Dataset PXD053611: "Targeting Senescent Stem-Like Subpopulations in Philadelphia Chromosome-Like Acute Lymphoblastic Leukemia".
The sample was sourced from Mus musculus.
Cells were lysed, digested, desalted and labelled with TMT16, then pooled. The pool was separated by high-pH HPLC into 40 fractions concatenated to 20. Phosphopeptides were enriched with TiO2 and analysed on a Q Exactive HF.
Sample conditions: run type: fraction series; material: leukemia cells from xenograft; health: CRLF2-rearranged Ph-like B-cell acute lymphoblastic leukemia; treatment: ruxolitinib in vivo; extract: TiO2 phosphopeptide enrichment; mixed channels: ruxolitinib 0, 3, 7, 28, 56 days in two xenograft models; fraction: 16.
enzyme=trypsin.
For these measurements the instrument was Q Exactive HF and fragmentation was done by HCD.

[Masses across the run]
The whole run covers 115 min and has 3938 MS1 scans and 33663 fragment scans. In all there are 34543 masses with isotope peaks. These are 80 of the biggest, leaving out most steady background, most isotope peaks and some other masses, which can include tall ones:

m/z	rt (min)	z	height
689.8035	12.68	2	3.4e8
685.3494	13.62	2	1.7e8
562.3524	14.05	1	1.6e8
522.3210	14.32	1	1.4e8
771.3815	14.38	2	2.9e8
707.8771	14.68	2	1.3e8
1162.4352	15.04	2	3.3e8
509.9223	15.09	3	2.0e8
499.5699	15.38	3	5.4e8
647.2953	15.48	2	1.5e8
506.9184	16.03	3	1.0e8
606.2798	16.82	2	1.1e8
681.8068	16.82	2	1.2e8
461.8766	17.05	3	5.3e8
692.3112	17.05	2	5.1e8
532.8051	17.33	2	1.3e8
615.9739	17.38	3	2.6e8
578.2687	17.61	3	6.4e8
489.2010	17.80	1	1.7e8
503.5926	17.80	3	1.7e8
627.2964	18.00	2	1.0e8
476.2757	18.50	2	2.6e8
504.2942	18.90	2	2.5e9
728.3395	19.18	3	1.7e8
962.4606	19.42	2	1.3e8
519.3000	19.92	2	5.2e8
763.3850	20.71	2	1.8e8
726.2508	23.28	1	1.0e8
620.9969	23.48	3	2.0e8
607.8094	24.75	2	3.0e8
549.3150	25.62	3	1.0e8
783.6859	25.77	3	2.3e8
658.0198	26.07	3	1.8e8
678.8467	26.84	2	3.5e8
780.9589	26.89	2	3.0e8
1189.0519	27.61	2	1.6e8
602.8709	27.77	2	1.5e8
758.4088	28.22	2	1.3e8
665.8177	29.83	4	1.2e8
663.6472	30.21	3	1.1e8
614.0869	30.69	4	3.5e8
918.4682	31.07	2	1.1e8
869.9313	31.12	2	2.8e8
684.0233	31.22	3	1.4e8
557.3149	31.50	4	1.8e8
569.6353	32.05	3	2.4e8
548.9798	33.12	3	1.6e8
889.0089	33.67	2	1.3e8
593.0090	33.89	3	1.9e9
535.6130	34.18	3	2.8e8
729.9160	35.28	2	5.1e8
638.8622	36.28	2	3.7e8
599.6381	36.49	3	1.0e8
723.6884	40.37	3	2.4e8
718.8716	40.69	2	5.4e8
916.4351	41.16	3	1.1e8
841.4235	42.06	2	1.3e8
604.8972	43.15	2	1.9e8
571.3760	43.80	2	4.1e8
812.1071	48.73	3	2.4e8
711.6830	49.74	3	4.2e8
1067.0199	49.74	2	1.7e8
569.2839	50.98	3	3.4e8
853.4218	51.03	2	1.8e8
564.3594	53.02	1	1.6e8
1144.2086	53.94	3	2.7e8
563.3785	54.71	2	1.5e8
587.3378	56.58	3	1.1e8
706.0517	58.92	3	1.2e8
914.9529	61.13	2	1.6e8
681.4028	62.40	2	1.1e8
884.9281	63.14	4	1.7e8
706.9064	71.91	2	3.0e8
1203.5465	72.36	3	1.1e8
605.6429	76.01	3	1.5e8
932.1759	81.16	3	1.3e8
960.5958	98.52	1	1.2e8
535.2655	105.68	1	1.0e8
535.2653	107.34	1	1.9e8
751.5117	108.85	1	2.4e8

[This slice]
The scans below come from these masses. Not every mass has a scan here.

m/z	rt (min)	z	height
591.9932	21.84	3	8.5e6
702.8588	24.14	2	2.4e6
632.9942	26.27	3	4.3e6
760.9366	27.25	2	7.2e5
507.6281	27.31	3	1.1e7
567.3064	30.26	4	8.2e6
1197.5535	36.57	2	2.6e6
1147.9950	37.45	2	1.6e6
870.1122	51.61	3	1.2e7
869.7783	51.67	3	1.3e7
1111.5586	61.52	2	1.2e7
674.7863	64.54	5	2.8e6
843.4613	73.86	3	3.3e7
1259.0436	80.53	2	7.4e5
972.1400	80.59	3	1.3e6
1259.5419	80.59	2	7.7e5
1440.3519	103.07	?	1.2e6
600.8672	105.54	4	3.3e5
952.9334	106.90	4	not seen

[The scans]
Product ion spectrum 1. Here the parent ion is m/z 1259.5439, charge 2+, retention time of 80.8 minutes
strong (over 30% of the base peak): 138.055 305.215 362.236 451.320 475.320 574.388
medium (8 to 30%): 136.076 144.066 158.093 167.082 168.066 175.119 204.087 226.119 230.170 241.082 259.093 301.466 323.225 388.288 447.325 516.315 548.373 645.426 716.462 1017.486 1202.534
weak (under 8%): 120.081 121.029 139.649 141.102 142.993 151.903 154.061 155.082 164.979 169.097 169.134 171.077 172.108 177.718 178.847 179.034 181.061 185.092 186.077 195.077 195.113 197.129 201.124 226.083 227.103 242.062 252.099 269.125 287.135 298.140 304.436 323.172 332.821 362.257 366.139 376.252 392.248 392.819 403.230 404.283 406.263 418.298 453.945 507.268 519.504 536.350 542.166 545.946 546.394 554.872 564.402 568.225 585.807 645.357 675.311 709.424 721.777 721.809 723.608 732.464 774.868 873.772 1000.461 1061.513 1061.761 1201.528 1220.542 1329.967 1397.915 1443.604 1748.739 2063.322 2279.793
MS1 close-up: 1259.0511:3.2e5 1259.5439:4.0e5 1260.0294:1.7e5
Fragment assignments:
  475.32 b_2
  574.39 b_3
  362.24 b_1
  305.22 intact tag
  175.12 y_1
  645.43 b_4
  447.33 a_2
  1017.49 y_8
  716.46 b_5
  136.08 imm(Y)
  1202.53 y_10-98 M+1
  516.32 y_4
  158.09 y_1-17
  546.39 a_3
  645.36 y_5
  287.14 y_2-17
  1000.46 y_8-17
  1201.53 y_10-98
  403.23 y_3
Peptide: [+304.2071]-GLVAAY[+79.9663]SGDS[+79.9663]DNEEELVER as its M+1 isotope
Certainty: 0.45
Also possible: [+304.2071]-GLVAAYS[+79.9663]GDS[+79.9663]DNEEELVER as its M+1 isotope, 0.30; [+304.2071]-GLVAAY[+79.9663]S[+79.9663]GDSDNEEELVER as its M+1 isotope, 0.20
The fragments leave the site open.

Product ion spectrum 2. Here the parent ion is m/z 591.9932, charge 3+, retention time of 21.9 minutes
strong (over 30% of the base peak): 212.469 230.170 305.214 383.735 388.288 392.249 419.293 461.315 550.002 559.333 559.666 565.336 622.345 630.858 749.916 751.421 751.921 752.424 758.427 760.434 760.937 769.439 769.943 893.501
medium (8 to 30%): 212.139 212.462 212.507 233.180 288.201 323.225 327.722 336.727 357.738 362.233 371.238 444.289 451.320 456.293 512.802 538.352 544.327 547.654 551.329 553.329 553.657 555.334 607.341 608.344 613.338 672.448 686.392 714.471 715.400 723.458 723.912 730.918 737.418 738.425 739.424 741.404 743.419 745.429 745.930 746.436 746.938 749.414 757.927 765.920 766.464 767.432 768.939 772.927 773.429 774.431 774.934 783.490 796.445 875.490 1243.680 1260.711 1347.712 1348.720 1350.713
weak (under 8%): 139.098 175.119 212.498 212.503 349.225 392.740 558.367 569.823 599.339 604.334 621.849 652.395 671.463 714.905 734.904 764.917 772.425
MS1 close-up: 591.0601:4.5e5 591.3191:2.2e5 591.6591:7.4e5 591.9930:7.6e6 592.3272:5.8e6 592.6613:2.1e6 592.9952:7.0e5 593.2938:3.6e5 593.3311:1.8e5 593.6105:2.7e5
Fragment assignments:
  559.67 precursor-98^3+ M+1
  559.33 precursor-98^3+
  305.21 intact tag
  461.32 b_1
  893.50 y_6
  392.25 b_4-98^2+
  451.32 y_1
  613.34 b_9-98^2+
  538.35 y_2
  783.49 b_4-98
  739.42 y_4
  357.74 b_3^2+
  512.80 b_7-98^2+
  875.49 y_6-18
  714.47 b_3
  608.34 y_9-98^2+
  796.45 y_5
  652.40 y_3
  558.37 b_2
  569.82 b_8-98^2+
  349.23 b_3-17^2+
Peptide: [+304.2071]-RPRS[+79.9663]PGSNSK[+304.2071]
Certainty: 0.99

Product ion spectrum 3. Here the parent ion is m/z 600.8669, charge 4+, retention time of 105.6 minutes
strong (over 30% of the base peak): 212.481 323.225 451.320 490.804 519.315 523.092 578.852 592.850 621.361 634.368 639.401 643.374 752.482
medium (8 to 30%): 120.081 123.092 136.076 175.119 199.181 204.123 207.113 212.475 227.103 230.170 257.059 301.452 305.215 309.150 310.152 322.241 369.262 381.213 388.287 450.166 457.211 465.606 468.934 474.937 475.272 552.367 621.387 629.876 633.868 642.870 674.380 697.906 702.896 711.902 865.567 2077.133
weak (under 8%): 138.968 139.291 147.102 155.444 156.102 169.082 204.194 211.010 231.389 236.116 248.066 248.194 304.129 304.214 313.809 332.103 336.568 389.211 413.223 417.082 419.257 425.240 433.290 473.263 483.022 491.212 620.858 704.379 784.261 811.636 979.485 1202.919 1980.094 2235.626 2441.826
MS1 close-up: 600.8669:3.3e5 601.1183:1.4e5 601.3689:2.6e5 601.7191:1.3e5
Fragment assignments:
  634.37 b_6-18^2+
  643.37 b_6^2+
  451.32 y_1
  592.85 b_5^2+
  490.80 b_3^2+
  639.40 y_3
  519.32 b_4^2+
  752.48 y_4
  552.37 y_2
  711.90 b_7^2+
  305.22 intact tag
  865.57 b_2
  369.26 b_1^2+
  474.94 b_7^3+
  120.08 imm(F)
  702.90 b_7-18^2+
  621.39 y_3-18
  433.29 b_2^2+
Peptide: [+304.2071]-K[+304.2071]QDGFTHILLSTK[+304.2071]
Certainty: 0.99

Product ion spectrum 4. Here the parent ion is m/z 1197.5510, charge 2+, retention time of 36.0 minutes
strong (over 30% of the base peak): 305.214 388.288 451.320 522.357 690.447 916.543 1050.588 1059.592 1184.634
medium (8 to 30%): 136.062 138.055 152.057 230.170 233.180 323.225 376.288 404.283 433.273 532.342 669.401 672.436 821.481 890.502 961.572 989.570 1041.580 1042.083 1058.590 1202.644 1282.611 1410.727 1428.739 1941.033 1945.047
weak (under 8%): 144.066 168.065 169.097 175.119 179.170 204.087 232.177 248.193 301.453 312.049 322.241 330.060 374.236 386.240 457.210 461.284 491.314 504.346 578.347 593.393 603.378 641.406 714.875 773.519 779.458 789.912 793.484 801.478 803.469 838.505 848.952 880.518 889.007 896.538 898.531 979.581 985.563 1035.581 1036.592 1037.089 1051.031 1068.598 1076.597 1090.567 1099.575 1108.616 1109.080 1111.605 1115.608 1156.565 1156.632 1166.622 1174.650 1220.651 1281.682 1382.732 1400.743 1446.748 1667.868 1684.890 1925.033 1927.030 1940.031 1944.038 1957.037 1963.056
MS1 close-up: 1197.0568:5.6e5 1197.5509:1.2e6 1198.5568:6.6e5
Fragment assignments:
  690.45 y_4
  451.32 y_1
  522.36 y_2
  305.21 intact tag
  916.54 y_6
  890.50 b_6-98
  404.28 b_1
  821.48 b_5
  989.57 b_7-98
  376.29 a_1
  672.44 y_4-18
  1156.57 b_8-98
  491.31 b_2
  801.48 y_5-18
  504.35 y_2-18
  898.53 y_6-18
  985.56 y_7-98
  593.39 y_3
  803.47 b_5-18
  793.48 a_5
  578.35 b_3
Peptide: [+304.2071]-VSSSRS[+79.9663]VS[+79.9663]GS[+79.9663]PEPAAK[+304.2071]
Certainty: 0.85
Also possible: anything else, 0.15

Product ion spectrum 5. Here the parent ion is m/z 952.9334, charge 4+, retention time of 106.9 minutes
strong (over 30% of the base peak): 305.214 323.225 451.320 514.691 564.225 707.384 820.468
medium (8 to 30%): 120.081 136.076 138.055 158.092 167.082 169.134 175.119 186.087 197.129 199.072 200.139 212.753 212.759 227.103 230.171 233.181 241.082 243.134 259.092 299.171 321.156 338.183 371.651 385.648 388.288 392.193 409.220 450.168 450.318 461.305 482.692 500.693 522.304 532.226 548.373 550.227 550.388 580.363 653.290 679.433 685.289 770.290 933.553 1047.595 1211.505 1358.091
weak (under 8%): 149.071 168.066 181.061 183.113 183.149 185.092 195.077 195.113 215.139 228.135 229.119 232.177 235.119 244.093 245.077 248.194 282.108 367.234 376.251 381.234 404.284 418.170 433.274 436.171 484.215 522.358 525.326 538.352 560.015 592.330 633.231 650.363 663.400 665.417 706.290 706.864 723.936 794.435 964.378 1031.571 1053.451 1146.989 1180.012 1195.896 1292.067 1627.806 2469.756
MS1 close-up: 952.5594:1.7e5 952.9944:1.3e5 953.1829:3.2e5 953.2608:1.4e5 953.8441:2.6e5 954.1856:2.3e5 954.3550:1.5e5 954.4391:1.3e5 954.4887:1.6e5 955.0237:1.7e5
Fragment assignments:
  707.38 y_6
  820.47 y_7
  514.69 b_8^2+
  564.23 b_9^2+
  685.29 b_11^2+
  175.12 y_1
  450.17 b_7^2+
  136.08 imm(Y)
  409.22 y_3
  1047.60 y_9
  338.18 y_2
  933.55 y_8
  522.30 y_4
  299.17 internal IGQ
  392.19 y_3-17
  1211.51 b_20-98^2+
  385.65 b_6^2+
  321.16 y_2-17
  158.09 y_1-17
  770.29 b_6
  484.22 internal PDRD
  650.36 y_5
  633.23 b_5
  706.29 b_6-64
  964.38 b_8-64
  1146.99 b_19-98^2+
Peptide: [+42.0106]-GDM[+15.9949]RDHEEVLEIPDRDS[+79.9663]EEELENIIGQIAYR
Certainty: 0.99

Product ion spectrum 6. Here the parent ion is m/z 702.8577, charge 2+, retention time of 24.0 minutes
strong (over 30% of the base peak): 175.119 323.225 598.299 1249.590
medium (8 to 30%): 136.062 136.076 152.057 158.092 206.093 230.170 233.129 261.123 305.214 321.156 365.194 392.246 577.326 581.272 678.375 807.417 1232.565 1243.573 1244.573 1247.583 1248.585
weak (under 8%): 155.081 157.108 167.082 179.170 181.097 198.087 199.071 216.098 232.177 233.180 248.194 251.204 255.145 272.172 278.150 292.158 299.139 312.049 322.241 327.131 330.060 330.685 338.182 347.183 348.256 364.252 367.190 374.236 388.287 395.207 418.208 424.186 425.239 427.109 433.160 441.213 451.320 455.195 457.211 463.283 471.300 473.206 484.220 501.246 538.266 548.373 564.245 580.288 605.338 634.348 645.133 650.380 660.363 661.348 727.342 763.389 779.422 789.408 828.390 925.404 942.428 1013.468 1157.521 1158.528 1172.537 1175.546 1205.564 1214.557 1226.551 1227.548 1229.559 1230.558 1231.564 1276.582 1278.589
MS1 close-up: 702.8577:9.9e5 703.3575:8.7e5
Fragment assignments:
  598.30 y_4
  175.12 y_1
  581.27 y_4-17
  807.42 b_5
  136.08 imm(Y)
  321.16 y_2-17
  305.21 intact tag
  392.25 b_1
  577.33 b_3
  158.09 y_1-17
  678.38 b_4
  338.18 y_2
  463.28 b_2
  424.19 internal PYY
  779.42 a_5
  727.34 y_5
  660.36 b_4-18
  661.35 b_4-17
  925.40 y_7-17
  484.22 y_3-17
  157.11 y_1-18
  650.38 a_4
  1013.47 y_8
  789.41 b_5-18
  828.39 y_6
  364.25 a_1
  580.29 y_4-18
  942.43 y_7
  501.25 y_3
Peptide: [+304.2071]-SANTEPYYR
Certainty: 0.99

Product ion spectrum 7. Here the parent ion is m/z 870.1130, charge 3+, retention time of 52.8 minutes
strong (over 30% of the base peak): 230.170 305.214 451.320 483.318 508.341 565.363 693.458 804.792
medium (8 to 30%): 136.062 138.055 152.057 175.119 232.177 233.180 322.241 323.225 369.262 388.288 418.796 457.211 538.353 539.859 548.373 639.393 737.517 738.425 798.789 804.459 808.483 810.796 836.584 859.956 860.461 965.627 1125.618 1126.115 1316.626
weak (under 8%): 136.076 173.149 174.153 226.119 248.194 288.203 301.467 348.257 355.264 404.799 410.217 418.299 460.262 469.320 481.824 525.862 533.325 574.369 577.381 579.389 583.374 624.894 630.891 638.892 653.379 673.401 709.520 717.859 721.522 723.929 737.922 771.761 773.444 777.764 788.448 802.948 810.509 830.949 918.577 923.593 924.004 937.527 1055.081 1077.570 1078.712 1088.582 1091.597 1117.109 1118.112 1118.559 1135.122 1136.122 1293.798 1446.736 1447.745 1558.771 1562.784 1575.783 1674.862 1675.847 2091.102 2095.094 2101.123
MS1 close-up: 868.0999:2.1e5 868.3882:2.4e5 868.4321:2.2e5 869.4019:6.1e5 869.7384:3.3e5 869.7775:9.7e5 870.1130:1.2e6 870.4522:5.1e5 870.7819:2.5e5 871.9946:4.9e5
Fragment assignments: none made
Peptide: no peptide assigned

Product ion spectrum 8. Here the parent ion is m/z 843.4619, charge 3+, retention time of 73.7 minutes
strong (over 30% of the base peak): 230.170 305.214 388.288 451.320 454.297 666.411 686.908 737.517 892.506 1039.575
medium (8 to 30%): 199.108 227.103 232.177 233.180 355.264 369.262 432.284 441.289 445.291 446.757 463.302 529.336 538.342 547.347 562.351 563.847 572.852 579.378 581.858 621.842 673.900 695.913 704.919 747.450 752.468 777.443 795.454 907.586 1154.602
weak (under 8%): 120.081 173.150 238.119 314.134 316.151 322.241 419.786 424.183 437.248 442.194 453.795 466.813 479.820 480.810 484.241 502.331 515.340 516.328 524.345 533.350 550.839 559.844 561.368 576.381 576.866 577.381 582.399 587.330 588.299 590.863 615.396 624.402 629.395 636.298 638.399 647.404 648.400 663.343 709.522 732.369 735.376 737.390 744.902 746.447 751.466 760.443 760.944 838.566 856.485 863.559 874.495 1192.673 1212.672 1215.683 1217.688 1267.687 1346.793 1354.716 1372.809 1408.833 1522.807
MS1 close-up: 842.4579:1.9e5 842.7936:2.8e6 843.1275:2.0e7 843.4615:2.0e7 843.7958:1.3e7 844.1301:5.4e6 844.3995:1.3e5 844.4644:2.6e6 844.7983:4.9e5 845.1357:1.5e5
Fragment assignments:
  892.51 y_5
  451.32 y_1
  737.52 b_1
  305.21 intact tag
  369.26 b_1^2+
  446.76 y_5^2+
  547.35 b_4^2+
  874.50 y_5-18
  314.13 internal EPS
  709.52 a_1
  442.19 internal QEPS
Peptide: [+304.2071]-K[+304.2071]VEQEGY[+79.9663]LQEPSK[+304.2071] as its M+1 isotope
Certainty: 0.90
Also possible: [+304.2071]-K[+304.2071]VEQEGYLQEPS[+79.9663]K[+304.2071] as its M+1 isotope, 0.05
The fragments leave the site open.

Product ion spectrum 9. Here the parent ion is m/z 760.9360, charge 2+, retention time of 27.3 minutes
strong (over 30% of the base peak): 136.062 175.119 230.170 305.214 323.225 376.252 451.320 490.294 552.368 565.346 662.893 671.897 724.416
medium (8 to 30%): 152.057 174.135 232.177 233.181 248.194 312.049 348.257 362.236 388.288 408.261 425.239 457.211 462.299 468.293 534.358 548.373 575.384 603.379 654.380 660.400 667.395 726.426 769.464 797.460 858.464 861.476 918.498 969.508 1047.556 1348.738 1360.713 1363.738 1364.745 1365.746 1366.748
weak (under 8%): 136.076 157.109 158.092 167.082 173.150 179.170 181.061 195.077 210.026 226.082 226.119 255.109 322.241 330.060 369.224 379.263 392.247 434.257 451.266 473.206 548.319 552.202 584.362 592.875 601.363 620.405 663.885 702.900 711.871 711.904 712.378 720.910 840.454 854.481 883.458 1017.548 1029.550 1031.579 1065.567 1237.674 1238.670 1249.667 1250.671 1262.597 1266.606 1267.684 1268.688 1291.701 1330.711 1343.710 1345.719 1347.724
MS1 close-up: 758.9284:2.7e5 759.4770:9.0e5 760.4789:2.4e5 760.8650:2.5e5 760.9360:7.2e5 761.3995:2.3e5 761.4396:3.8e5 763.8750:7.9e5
Fragment assignments:
  305.21 intact tag
  552.37 y_2
  451.32 y_1
  490.29 b_2
  724.42 y_4
  603.38 b_3
  969.51 b_7
  362.24 b_1
  660.40 b_4
  797.46 b_5
  918.50 y_6
  462.30 a_2
  769.46 a_5
  861.48 y_5
  575.38 a_3
  667.40 y_3
  534.36 y_2-18
  1031.58 y_7
  854.48 b_6
Peptide: [+304.2071]-GQLGHGDTK[+304.2071]
Certainty: 0.99

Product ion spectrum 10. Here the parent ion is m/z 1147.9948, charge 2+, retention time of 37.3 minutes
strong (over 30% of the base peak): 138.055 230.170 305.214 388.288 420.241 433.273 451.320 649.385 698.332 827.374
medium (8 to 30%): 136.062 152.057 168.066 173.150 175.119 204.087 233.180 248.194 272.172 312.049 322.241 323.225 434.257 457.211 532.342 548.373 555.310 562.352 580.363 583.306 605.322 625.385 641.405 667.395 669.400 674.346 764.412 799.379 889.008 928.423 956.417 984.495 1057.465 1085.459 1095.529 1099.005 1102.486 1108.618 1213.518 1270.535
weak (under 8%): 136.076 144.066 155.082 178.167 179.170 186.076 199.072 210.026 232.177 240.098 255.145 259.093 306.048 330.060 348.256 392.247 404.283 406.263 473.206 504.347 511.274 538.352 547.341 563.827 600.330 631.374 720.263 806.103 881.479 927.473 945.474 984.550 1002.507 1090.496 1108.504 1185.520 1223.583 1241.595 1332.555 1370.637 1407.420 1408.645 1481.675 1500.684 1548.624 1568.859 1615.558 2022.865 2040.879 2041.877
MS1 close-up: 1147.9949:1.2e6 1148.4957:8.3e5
Fragment assignments:
  420.24 b_1
  698.33 b_3
  451.32 y_1
  305.21 intact tag
  649.39 y_3-98
  827.37 b_4
  956.42 b_5
  764.41 y_4-98
  1085.46 b_6
  984.50 y_6-98
  1213.52 b_7
  580.36 y_2
  583.31 b_2
  1099.01 precursor-98^2+
  1270.54 b_8
  799.38 a_4
  562.35 y_2-18
  555.31 a_2
  928.42 a_5
  1057.47 a_6
  136.08 imm(Y)
  392.25 a_1
  927.47 y_5-98
  1241.60 y_8-98
  1370.64 y_9-98
  1185.52 a_7
  259.09 internal EE
  1548.62 b_10
Peptide: [+304.2071]-DYDEEEQGYDS[+79.9663]EK[+304.2071]
Certainty: 0.99

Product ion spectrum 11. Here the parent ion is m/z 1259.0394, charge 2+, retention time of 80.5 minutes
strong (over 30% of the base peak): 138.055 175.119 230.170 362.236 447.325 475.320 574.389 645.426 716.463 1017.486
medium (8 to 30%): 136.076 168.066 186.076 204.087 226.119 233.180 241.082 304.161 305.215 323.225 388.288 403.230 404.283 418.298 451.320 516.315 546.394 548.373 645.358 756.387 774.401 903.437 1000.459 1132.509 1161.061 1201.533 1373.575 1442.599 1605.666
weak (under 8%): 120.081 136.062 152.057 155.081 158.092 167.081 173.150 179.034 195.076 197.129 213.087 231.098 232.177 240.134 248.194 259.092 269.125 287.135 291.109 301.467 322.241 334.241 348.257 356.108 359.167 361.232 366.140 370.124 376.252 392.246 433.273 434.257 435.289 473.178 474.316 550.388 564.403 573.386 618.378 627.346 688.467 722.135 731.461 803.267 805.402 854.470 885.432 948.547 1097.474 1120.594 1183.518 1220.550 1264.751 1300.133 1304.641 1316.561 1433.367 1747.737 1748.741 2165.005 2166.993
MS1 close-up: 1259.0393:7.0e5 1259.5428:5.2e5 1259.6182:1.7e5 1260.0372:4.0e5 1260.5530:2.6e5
Fragment assignments:
  475.32 b_2
  574.39 b_3
  362.24 b_1
  645.43 b_4
  716.46 b_5
  1017.49 y_8
  175.12 y_1
  447.33 a_2
  305.22 intact tag
  516.32 y_4
  1201.53 y_10-98
  546.39 a_3
  645.36 y_5
  774.40 y_6
  1000.46 y_8-17
  241.08 internal EE-18
  304.16 y_2
  136.08 imm(Y)
  756.39 y_6-18
  403.23 y_3
  1132.51 y_9
  1373.58 y_12-98
  903.44 y_7
  287.14 y_2-17
  885.43 y_7-18
  334.24 a_1
  158.09 y_1-17
  627.35 y_5-18
  948.55 b_7-98
  1120.59 b_9-98
  688.47 a_5
  259.09 internal EE
  231.10 internal EE-28
  1316.56 y_11-98
Peptide: [+304.2071]-GLVAAYS[+79.9663]GDS[+79.9663]DNEEELVER
Certainty: 0.99

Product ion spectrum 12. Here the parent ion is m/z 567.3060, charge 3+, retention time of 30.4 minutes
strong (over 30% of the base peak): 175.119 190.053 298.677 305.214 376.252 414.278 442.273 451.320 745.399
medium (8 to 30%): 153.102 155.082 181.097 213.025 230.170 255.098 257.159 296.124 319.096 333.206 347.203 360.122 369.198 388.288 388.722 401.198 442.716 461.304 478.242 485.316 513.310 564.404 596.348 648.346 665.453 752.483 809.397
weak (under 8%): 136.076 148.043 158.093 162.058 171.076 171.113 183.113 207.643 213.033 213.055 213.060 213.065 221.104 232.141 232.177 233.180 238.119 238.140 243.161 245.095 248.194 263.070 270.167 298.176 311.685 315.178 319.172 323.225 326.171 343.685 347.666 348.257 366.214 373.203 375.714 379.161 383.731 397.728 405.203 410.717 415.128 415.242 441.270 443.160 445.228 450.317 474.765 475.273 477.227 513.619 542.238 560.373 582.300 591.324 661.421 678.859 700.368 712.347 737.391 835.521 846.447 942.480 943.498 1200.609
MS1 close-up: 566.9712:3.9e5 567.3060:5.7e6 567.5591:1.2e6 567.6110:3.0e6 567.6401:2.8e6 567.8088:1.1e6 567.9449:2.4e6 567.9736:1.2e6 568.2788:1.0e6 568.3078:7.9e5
Fragment assignments:
  442.27 b_1
  451.32 y_1
  414.28 a_1
  305.21 intact tag
  564.40 y_2
  401.20 b_4^2+
  360.12 internal PM[+15.9949]D
  665.45 y_3
  752.48 y_4
  270.17 b_2^2+
  343.69 b_3^2+
  835.52 y_5-64
  737.39 b_4-64
Peptide: [+304.2071]-HPM[+15.9949]DM[+15.9949]STIK[+304.2071]
Certainty: 0.95

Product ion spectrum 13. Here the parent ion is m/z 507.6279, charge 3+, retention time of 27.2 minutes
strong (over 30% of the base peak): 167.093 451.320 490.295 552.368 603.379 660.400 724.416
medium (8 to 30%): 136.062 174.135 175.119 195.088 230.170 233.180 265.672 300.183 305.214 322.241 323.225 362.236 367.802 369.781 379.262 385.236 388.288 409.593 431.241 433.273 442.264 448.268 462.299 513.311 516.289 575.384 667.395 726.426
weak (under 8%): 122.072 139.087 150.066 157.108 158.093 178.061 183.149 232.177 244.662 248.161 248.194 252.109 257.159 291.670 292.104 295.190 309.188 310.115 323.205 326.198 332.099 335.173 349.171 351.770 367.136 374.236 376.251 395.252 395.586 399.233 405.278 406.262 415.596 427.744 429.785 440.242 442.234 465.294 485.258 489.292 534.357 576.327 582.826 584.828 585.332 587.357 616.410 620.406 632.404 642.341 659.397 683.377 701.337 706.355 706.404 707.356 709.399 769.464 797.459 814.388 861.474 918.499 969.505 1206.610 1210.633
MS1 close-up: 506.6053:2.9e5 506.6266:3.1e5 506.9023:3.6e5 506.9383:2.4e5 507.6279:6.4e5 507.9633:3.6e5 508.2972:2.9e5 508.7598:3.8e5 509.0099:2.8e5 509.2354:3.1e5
The same neutral mass as scan 9, in a different charge state and at about the same time. The peaks in common include scan 9's b_5, b_7, y_1, y_2, y_3, y_4, y_5 and y_6.
Fragment assignments:
  490.30 b_2
  660.40 b_4
  724.42 y_4
  603.38 b_3
  451.32 y_1
  552.37 y_2
  167.09 internal GH-28
  362.24 b_1
  305.21 intact tag
  462.30 a_2
  195.09 internal GH
  575.38 a_3
  667.40 y_3
  431.24 y_5^2+
  516.29 y_7^2+
  485.26 b_7^2+
  310.12 internal HGD
  399.23 b_5^2+
  769.46 a_5
  367.14 internal GHGD
  918.50 y_6
  706.40 y_4-18
  252.11 internal GHG
  797.46 b_5
  861.47 y_5
  427.74 b_6^2+
  632.40 a_4
  534.36 y_2-18
  969.51 b_7
Peptide: [+304.2071]-GQLGHGDTK[+304.2071]
Certainty: 0.99

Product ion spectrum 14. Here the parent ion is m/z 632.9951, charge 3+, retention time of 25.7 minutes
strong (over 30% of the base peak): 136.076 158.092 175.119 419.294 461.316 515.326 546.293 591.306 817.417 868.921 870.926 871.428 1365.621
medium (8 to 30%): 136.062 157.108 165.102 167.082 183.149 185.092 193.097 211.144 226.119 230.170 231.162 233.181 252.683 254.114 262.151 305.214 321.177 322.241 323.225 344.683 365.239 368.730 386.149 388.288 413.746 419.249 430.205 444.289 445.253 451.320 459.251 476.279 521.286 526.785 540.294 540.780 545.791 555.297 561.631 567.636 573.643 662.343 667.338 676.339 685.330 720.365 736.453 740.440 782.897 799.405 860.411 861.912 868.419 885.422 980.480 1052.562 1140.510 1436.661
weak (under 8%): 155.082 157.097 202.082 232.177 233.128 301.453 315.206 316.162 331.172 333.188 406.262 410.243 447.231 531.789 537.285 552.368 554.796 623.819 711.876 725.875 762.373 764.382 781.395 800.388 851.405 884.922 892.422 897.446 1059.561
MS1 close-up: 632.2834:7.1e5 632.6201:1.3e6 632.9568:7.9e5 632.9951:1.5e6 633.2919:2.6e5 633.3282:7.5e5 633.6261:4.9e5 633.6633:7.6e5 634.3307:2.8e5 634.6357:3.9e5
Fragment assignments:
  817.42 y_8
  175.12 y_1
  515.33 b_2-17
  1365.62 y_12
  136.08 imm(Y)
  461.32 b_1
  158.09 y_1-17
  231.16 b_1^2+
  720.37 y_7
  226.12 internal PQ
  667.34 b_9-18^2+
  676.34 b_9^2+
  305.21 intact tag
  540.78 b_6^2+
  980.48 y_9
  157.11 y_1-18
  1436.66 y_13
  1140.51 y_10
  430.21 y_4-17
  459.25 b_5^2+
  740.44 b_4-17
  185.09 internal PS
  167.08 internal PS-18
  799.41 y_8-18
  782.90 b_11^2+
  386.15 internal PQC[+57.0215]
  157.10 internal PS-28
  333.19 y_3
  316.16 y_3-17
  447.23 y_4
  725.88 b_10^2+
  202.08 internal NS
  800.39 y_8-17
  315.21 b_3^2+
  623.82 b_8-18^2+
Peptide: [+304.2071]-RAPQC[+57.0215]YPSSVNSAR
Certainty: 0.99

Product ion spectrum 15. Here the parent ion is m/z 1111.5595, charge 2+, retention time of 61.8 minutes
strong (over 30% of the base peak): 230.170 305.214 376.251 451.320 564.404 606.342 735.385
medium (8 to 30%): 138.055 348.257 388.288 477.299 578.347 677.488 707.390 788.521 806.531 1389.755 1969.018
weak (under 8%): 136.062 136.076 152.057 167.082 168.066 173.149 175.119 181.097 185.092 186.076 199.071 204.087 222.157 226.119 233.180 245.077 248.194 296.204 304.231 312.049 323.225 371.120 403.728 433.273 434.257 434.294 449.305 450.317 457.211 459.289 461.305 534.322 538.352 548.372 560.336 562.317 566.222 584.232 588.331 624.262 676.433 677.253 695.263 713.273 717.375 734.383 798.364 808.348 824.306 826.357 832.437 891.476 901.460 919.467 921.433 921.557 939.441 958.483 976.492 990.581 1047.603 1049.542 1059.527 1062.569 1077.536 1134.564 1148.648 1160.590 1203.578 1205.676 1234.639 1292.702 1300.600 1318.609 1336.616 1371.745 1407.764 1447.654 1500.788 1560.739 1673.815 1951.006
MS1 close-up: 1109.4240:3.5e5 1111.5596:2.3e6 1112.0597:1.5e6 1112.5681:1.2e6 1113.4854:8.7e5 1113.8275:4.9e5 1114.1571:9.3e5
Fragment assignments:
  451.32 y_1
  735.39 b_4
  376.25 b_1
  606.34 b_3
  305.21 intact tag
  564.40 y_2
  477.30 b_2
  707.39 a_4
  806.53 y_4
  348.26 a_1
  677.49 y_3
  578.35 a_3
  1389.76 y_11-98
  788.52 y_4-18
  1062.57 precursor-98^2+
  1318.61 b_11-98
  1047.60 y_7-98
  976.49 b_7
  919.47 b_6
  588.33 b_3-18
  921.56 y_5
  1447.65 b_12-98
  717.38 b_4-18
  459.29 b_2-18
  1077.54 b_8
  1205.68 y_9-98
  1560.74 b_13-98
  990.58 y_6-98
  832.44 b_5
  1148.65 y_8-98
  449.31 a_2
  901.46 b_6-18
  1059.53 b_8-18
  167.08 internal PS-18
  1292.70 y_10-98
  1203.58 b_10-98
  891.48 a_6
  958.48 b_7-18
  245.08 internal DE
  185.09 internal PS
  434.29 y_1-17
  1134.56 b_9
  1049.54 a_8
  1673.82 b_14-98
Peptide: [+304.2071]-ATEEPSGTGS[+79.9663]DELIK[+304.2071]
Certainty: 0.99

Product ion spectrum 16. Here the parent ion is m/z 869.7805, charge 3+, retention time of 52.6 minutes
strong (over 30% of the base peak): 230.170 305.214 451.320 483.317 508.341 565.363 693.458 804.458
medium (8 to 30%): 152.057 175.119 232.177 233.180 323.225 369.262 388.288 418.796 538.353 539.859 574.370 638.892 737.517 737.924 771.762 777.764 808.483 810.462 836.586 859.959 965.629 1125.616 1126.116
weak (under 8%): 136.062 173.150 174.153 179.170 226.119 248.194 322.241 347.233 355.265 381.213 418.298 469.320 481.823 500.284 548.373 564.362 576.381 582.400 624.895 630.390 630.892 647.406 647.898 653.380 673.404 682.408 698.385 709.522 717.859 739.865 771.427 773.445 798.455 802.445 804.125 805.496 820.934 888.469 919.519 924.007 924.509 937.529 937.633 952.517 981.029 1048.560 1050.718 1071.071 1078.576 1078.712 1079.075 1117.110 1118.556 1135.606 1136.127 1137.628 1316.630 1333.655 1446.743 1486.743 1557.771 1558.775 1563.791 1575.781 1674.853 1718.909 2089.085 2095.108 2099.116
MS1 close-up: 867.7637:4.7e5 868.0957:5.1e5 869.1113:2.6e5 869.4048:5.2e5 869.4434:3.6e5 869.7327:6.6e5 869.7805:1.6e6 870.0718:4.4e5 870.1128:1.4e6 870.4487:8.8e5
Fragment assignments: none made
Peptide: no peptide assigned

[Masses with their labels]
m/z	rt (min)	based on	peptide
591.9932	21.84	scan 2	[+304.2071]-RPRS[+79.9663]PGSNSK[+304.2071]
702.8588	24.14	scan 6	[+304.2071]-SANTEPYYR
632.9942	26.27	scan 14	[+304.2071]-RAPQC[+57.0215]YPSSVNSAR
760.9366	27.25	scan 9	[+304.2071]-GQLGHGDTK[+304.2071]
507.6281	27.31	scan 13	[+304.2071]-GQLGHGDTK[+304.2071]
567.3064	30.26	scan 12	[+304.2071]-HPM[+15.9949]DM[+15.9949]STIK[+304.2071]
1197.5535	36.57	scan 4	[+304.2071]-VSSSRS[+79.9663]VS[+79.9663]GS[+79.9663]PEPAAK[+304.2071]
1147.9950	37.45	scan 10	[+304.2071]-DYDEEEQGYDS[+79.9663]EK[+304.2071]
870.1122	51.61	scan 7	not assigned
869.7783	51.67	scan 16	not assigned
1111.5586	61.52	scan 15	[+304.2071]-ATEEPSGTGS[+79.9663]DELIK[+304.2071]
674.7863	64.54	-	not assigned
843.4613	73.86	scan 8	[+304.2071]-K[+304.2071]VEQEGY[+79.9663]LQEPSK[+304.2071] as its M+1 isotope (site uncertain)
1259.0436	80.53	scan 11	[+304.2071]-GLVAAYS[+79.9663]GDS[+79.9663]DNEEELVER
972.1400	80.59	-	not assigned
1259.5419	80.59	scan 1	[+304.2071]-GLVAAY[+79.9663]SGDS[+79.9663]DNEEELVER as its M+1 isotope (site uncertain)
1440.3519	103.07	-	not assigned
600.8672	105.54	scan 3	[+304.2071]-K[+304.2071]QDGFTHILLSTK[+304.2071]
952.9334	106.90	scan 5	[+42.0106]-GDM[+15.9949]RDHEEVLEIPDRDS[+79.9663]EEELENIIGQIAYR